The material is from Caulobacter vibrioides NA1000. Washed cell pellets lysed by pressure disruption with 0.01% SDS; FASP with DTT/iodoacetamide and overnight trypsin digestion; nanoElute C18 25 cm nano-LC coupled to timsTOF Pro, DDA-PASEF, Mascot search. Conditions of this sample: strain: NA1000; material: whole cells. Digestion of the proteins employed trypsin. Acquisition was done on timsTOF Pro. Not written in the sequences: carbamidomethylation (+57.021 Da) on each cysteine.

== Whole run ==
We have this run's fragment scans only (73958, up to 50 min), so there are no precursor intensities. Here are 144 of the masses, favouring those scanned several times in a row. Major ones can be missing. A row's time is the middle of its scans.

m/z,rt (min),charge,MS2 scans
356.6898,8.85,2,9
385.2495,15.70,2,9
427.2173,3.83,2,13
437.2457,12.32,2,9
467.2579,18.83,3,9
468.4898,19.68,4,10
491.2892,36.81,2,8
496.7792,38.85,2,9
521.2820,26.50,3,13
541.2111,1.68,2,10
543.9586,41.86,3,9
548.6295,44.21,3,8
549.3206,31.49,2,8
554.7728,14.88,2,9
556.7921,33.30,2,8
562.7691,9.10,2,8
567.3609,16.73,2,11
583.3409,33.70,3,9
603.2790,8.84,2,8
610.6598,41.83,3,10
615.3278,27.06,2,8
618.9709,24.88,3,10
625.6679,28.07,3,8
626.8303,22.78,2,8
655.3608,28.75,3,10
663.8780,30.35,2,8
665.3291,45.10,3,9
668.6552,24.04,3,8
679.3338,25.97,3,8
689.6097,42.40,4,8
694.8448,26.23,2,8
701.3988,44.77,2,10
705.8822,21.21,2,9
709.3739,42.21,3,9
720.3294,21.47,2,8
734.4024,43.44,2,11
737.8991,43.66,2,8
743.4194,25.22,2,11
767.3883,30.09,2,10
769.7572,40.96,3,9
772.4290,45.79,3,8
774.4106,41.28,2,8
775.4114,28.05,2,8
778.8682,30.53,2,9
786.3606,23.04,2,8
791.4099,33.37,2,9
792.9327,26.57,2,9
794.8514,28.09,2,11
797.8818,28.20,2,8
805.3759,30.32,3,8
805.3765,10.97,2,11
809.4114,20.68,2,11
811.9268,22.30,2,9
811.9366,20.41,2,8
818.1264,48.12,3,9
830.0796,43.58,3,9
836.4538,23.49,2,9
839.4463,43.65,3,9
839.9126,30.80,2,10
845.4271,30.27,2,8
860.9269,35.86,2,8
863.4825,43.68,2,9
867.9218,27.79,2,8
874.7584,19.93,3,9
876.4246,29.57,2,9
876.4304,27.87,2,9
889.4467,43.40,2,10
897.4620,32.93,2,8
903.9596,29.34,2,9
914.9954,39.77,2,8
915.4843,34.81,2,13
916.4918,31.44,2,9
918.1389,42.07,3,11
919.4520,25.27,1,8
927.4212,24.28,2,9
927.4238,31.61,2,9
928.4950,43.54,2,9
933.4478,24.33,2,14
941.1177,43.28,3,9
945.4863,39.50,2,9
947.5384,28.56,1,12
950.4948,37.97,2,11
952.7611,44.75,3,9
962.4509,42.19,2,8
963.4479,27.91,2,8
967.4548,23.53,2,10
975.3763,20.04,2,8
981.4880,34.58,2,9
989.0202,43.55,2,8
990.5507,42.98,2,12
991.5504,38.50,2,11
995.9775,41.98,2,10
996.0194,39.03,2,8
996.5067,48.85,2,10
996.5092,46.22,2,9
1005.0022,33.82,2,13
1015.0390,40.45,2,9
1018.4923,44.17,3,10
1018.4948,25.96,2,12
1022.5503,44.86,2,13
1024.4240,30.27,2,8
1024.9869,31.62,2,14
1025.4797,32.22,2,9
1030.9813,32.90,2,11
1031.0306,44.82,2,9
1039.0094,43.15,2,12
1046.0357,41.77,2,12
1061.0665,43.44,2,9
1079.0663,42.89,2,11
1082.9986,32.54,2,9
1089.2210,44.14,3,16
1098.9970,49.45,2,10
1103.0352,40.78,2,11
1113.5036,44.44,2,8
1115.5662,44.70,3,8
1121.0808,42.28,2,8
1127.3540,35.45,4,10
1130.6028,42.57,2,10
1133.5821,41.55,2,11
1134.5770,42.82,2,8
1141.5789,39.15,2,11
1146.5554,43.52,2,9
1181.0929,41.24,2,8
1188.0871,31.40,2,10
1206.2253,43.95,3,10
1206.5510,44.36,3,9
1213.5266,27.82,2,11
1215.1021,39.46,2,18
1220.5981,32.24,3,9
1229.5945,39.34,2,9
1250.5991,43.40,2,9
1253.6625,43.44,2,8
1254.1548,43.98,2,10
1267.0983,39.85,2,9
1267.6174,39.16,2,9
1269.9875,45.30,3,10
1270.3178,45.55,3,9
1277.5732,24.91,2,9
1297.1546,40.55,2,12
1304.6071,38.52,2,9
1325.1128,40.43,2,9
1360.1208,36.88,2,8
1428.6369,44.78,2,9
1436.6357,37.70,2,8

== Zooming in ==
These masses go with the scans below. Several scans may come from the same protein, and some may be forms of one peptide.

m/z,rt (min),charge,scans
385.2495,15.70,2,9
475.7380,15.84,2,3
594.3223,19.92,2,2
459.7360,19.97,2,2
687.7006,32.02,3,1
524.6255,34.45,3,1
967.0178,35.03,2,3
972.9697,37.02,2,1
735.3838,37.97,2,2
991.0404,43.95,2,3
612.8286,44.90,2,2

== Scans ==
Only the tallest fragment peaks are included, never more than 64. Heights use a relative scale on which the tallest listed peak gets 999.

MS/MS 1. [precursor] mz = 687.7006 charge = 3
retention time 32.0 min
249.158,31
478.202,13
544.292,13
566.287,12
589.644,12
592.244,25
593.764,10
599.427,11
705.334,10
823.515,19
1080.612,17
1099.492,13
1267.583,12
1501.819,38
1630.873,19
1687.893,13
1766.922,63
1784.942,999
Assigned peaks: y5+ = 599.427 | y7+ +HS = 823.515 | y9+ +QE = 1080.612 | y13+ = 1501.819 | y14+ +E = 1630.873 | y15+ +G = 1687.893 | y16+ +P = 1784.942 | y16-H2O+ = 1766.922 | a2+ = 249.158 | int. PGEGH = 478.202 | int. PGEGHN = 592.244
Rank 1: YIPGEGHNLQEHSVVLIR, probability 0.90
Source protein: Small ribosomal subunit protein uS12 (rpsL, B8H416)

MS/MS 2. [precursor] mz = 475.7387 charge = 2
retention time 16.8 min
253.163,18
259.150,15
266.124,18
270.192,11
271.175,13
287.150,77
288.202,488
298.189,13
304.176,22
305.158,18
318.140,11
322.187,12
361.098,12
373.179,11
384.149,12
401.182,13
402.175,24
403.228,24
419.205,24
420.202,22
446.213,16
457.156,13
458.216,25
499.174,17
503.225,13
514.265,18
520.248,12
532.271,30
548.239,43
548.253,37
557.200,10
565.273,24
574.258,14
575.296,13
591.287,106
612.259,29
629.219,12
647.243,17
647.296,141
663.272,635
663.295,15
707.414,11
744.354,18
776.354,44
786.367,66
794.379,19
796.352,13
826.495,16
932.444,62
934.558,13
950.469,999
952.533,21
Assigned peaks: nothing assigned
Rank 1: none found

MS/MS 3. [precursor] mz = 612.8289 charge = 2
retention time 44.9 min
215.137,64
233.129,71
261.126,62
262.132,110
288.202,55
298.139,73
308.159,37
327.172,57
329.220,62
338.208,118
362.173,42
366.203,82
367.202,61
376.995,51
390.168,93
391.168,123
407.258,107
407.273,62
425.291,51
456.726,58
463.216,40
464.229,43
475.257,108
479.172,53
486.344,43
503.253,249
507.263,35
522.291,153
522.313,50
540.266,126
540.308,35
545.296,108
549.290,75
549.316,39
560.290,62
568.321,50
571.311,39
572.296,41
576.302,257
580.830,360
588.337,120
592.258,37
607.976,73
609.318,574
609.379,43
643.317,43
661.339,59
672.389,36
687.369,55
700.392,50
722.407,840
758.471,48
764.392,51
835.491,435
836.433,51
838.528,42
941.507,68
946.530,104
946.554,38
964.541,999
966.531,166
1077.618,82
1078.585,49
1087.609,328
Assigned peaks: y4+ = 522.291 | y5+ +S = 609.318 | y6+ +L = 722.407 | y7+ +I = 835.491 | y8+ +E = 964.541 | y9+ +I = 1077.618 | b2+ +M[Oxidation]I = 261.126 | b3+ +E = 390.168 | b4+ +I = 503.253 | y8-H2O+ = 946.530 | a2+ = 233.129 | a3+ = 362.173 | a4+ = 475.257 | prec-CH4SO++ = 580.830 | int. LSDF = 463.216
Rank 1: M[Oxidation]IEILSDFLK, probability 0.99
Source protein: GT1-family glycosyltransferase (CCNA_00469, A0A0H3C3T2)

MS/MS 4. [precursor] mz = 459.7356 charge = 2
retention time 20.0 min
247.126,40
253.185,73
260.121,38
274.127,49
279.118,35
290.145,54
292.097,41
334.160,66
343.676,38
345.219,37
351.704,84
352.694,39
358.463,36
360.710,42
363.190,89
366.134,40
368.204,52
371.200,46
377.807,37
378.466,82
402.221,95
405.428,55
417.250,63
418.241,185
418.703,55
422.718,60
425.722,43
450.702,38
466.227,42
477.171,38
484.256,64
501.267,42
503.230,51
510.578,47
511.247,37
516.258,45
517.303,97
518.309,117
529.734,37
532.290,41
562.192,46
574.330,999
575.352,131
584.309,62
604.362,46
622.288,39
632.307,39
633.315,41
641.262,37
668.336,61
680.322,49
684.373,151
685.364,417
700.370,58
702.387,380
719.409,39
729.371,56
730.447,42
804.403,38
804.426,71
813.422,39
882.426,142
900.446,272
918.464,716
Assigned peaks: y2+ +DR = 290.145 | y3+ +K = 418.241 | y4+ +V = 517.303 | y5+ +G = 574.330 | y6+ +Q = 702.387 | y7++ +T = 402.221 | y6-H2O+ = 684.373 | y6-NH3+ = 685.364 | prec+ = 918.464
Rank 1: DTQGVKDR, probability 0.99
Source protein: Small ribosomal subunit protein uS12 (rpsL, B8H416)

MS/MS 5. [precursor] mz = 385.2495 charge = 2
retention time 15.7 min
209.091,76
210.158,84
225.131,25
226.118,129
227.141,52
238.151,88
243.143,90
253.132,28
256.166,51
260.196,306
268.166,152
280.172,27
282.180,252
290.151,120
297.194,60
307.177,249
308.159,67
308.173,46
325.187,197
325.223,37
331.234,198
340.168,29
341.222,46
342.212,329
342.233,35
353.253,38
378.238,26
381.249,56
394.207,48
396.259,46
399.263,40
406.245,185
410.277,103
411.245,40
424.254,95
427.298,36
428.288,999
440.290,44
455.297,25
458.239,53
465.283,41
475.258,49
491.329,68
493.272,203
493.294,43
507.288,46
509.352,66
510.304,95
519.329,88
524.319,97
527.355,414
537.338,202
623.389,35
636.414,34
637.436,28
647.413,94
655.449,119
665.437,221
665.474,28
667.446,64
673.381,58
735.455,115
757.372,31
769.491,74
Assigned peaks: y2+ +LK = 260.196 | y3+ +A = 331.234 | y4+ +P = 428.288 | y5+ +V = 527.355 | y6+ +K = 655.449 | b2+ +NK = 243.143 | b3+ +V = 342.212 | b5+ +PA = 510.304 | b6+ +L = 623.389 | y4-H2O+ = 410.277 | b2-H2O+ = 225.131 | b2-NH3+ = 226.118 | b3-NH3+ = 325.187 | b5-NH3+ = 493.272 | prec+ = 769.491 | int. VPA = 268.166 | int. PAL = 282.180 | int. KVP = 325.223 | int. VPAL = 381.249 | int. KVPA = 396.259
Rank 1: NKVPALK, probability 0.99
Source protein: Small ribosomal subunit protein uS12 (rpsL, B8H416)

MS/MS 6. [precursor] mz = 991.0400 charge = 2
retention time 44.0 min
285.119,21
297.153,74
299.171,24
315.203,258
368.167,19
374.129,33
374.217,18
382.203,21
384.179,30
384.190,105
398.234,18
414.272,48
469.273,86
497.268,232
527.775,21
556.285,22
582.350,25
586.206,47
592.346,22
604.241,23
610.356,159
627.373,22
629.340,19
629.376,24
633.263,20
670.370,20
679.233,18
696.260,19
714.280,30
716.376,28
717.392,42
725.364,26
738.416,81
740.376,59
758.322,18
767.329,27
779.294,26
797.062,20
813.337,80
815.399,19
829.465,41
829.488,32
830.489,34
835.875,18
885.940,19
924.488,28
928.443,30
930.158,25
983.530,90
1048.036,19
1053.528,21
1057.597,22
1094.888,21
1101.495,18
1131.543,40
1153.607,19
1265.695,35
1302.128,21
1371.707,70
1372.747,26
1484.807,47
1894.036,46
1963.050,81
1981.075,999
Assigned peaks: y3+ +PAK = 315.203 | y4+ +V = 414.272 | y8+ = 829.488 | y10+ +Q[Deamidated]V = 1057.597 | y12+ +QW = 1371.707 | y13+ +L = 1484.807 | y17+ = 1894.036 | b4+ = 384.190 | b5+ +I = 497.268 | b6+ +L = 610.356 | b7+ +Q = 738.416 | b8+ +W = 924.488 | b9+ +Q[Deamidated] = 1053.528 | b11+ +VL = 1265.695 | b6-H2O+ = 592.346 | a5+ = 469.273 | prec+ = 1981.075 | int. PAQ = 297.153 | y8+ isotope = 830.489
Rank 1: SPAQILQWQ[Deamidated]VLSNTVPAK, probability 0.99
Source protein: Kappa-casein (CSN3, P02668, Bos taurus), a common contaminant

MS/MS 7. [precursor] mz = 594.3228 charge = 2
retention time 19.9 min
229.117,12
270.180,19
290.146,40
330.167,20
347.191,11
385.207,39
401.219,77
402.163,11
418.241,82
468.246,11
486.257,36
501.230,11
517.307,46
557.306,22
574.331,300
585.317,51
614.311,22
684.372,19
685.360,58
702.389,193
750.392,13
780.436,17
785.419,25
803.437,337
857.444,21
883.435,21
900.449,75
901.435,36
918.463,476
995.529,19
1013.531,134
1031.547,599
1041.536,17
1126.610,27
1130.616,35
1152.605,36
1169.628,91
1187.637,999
Against scan 4, this peptide measures about 269.17 Da heavier. Recurring here: scan 4's y2+, y3+, y4+, y5+ and y6+.
Assigned peaks: y2+ +DR = 290.146 | y3+ +K = 418.241 | y4+ +V = 517.307 | y5+ +G = 574.331 | y6+ +Q = 702.389 | y7+ +T = 803.437 | y8+ +D = 918.463 | y9+ +L = 1031.547 | y10+ +V = 1130.616 | b3+ +GVL = 270.180 | b4+ +D = 385.207 | b5+ +T = 486.257 | b6+ +Q = 614.311 | b10+ = 1013.531 | y3-NH3+ = 401.219 | y5-NH3+ = 557.306 | y6-H2O+ = 684.372 | y6-NH3+ = 685.360 | y7-H2O+ = 785.419 | y8-H2O+ = 900.449 | y8-NH3+ = 901.435 | b5-H2O+ = 468.246 | prec-H2O++ = 585.317 | prec+ = 1187.637 | int. LD = 229.117 | int. LDT = 330.167 | int. DTQG = 402.163
Rank 1: GVLDTQGVKDR, probability 0.99
Source protein: Small ribosomal subunit protein uS12 (rpsL, B8H416)

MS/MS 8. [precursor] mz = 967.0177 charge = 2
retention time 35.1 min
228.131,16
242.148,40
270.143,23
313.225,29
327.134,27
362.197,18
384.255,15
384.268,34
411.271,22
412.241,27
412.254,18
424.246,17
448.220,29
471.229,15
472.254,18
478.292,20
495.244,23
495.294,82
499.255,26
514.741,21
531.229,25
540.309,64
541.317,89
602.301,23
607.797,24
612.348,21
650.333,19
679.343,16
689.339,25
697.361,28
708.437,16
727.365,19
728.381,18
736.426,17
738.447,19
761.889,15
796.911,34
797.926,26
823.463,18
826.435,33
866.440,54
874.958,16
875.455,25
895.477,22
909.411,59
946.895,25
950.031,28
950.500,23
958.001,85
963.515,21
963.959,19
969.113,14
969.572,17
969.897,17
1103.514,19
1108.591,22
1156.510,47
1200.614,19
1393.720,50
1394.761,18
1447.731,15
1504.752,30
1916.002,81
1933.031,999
Assigned peaks: nothing assigned
Rank 1: unknown

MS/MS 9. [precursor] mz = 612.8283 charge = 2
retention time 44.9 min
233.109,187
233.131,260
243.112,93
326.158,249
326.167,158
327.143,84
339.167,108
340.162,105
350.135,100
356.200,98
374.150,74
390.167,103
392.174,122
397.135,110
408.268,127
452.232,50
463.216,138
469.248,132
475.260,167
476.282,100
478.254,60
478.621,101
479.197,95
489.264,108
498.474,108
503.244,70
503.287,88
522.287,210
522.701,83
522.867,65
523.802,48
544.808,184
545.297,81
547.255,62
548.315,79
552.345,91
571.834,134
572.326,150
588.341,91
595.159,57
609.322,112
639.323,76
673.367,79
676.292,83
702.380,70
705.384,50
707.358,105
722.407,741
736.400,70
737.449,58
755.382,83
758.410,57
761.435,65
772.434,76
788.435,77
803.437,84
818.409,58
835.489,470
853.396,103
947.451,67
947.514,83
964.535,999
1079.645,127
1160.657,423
The same precursor as scan 3 and at about the same time. Shared peaks include that scan's b3+, b4+, y4+, y5+, y6+, y7+ and y8+.
Assigned peaks: y4+ = 522.287 | y5+ +S = 609.322 | y6+ +L = 722.407 | y7+ +I = 835.489 | y8+ +E = 964.535 | b3+ +M[Oxidation]IE = 390.167 | b4+ +I = 503.244 | b7+ +LSD = 818.409 | y6-NH3+ = 705.384 | y8-NH3+ = 947.514 | b2-H2O+ = 243.112 | b8-H2O+ = 947.451 | a2+ = 233.131 | a4+ = 475.260 | int. SDF = 350.135 | int. LSDF = 463.216
Rank 1: M[Oxidation]IEILSDFLK, probability 0.99
Source protein: GT1-family glycosyltransferase (CCNA_00469, A0A0H3C3T2)

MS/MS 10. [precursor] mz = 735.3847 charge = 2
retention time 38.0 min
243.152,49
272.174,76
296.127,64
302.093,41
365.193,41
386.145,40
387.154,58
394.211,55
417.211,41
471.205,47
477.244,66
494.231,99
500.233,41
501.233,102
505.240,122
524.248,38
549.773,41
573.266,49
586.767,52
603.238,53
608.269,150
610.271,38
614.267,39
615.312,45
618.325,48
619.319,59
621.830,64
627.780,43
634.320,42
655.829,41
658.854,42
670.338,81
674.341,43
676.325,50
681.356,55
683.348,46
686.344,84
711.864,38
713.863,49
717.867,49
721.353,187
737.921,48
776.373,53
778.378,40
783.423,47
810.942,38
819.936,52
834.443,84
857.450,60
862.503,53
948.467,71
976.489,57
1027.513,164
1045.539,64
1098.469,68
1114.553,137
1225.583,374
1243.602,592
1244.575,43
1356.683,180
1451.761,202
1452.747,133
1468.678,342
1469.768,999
Assigned peaks: y3+ +MSK = 365.193 | y4+ +E = 494.231 | y5+ +N = 608.269 | y6+ +L = 721.353 | y7+ +L = 834.443 | y8+ +N = 948.467 | y9+ +P = 1045.539 | y10+ +S[Dehydrated] = 1114.553 | y11+ +E = 1243.602 | y12+ +I = 1356.683 | b8+ = 862.503 | y9-H2O+ = 1027.513 | y11-H2O+ = 1225.583 | y12-NH3++ = 670.338 | b6-H2O+ = 618.325 | b6-NH3+ = 619.319 | prec+ = 1469.768 | int. ES[Dehydrated]P = 296.127 | int. S[Dehydrated]PNL = 394.211 | int. PNLLNE = 681.356
Rank 1: LIES[Dehydrated]PNLLNEMSK, probability 0.85
Source protein: GT1-family glycosyltransferase (CCNA_00469, A0A0H3C3T2)

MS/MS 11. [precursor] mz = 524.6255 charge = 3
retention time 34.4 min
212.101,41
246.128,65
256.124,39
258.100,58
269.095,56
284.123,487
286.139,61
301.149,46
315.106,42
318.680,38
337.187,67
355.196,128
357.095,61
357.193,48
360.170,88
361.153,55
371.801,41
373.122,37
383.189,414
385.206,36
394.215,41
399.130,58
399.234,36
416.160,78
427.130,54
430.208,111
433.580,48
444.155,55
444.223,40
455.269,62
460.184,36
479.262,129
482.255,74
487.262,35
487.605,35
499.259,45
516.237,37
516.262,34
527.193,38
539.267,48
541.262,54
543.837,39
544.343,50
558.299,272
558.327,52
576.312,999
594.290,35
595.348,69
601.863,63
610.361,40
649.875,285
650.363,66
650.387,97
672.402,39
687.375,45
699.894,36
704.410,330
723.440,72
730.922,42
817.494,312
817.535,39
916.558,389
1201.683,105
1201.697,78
Assigned peaks: y4+ = 479.262 | y5+ +P = 576.312 | y6+ +K = 704.410 | y7+ +I = 817.494 | y8+ +V = 916.558 | y10++ +AV = 543.837 | y11+ +D = 1201.697 | y12++ +P = 649.875 | y6-NH3+ = 687.375 | a2+ = 246.128 | int. PN = 212.101 | int. PDA = 284.123 | int. DAV = 286.139 | int. PDAV = 383.189 | int. DAVV = 385.206 | int. PNFA = 430.208 | int. CPDA = 444.155 | int. KPNF = 487.262 | int. PDAVVI = 595.348 | y10++ isotope = 544.343
Rank 1: LCPDAVVIKPNFAK, probability 0.99
Source protein: DNA polymerase IV (dinB, Q9A5I1)

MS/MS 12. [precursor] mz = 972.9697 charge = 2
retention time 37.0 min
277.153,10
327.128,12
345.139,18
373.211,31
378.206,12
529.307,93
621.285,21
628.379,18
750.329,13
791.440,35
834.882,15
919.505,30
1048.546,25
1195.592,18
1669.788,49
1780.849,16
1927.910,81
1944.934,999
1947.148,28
Assigned peaks: nothing assigned
Rank 1: unassigned

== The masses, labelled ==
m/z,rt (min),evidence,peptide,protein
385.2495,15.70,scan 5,NKVPALK,rpsL
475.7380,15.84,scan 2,unassigned,-
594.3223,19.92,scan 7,GVLDTQGVKDR,rpsL
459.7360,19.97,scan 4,DTQGVKDR,rpsL
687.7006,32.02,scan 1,YIPGEGHNLQEHSVVLIR,rpsL
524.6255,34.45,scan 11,LCPDAVVIKPNFAK,dinB
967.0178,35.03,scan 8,unassigned,-
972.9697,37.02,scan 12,unassigned,-
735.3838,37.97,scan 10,LIES[Dehydrated]PNLLNEMSK,GT1-family glycosyltransferase (A0A0H3C3T2)
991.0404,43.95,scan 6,SPAQILQWQ[Deamidated]VLSNTVPAK,"CSN3 of Bos taurus, a contaminant"
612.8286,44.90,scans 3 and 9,M[Oxidation]IEILSDFLK,GT1-family glycosyltransferase (A0A0H3C3T2)

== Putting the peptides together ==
- Scans 1, 4, 5 and 7: 4 peptides of Small ribosomal subunit protein uS12 (rpsL, B8H416). These scans cover residues 19-25, 66-83 and 100-110 of its 123 residues.
- Scans 3, 9 and 10: 2 peptides of GT1-family glycosyltransferase (CCNA_00469, A0A0H3C3T2). These scans cover residues 359-371 and 389-398 of its 407 residues.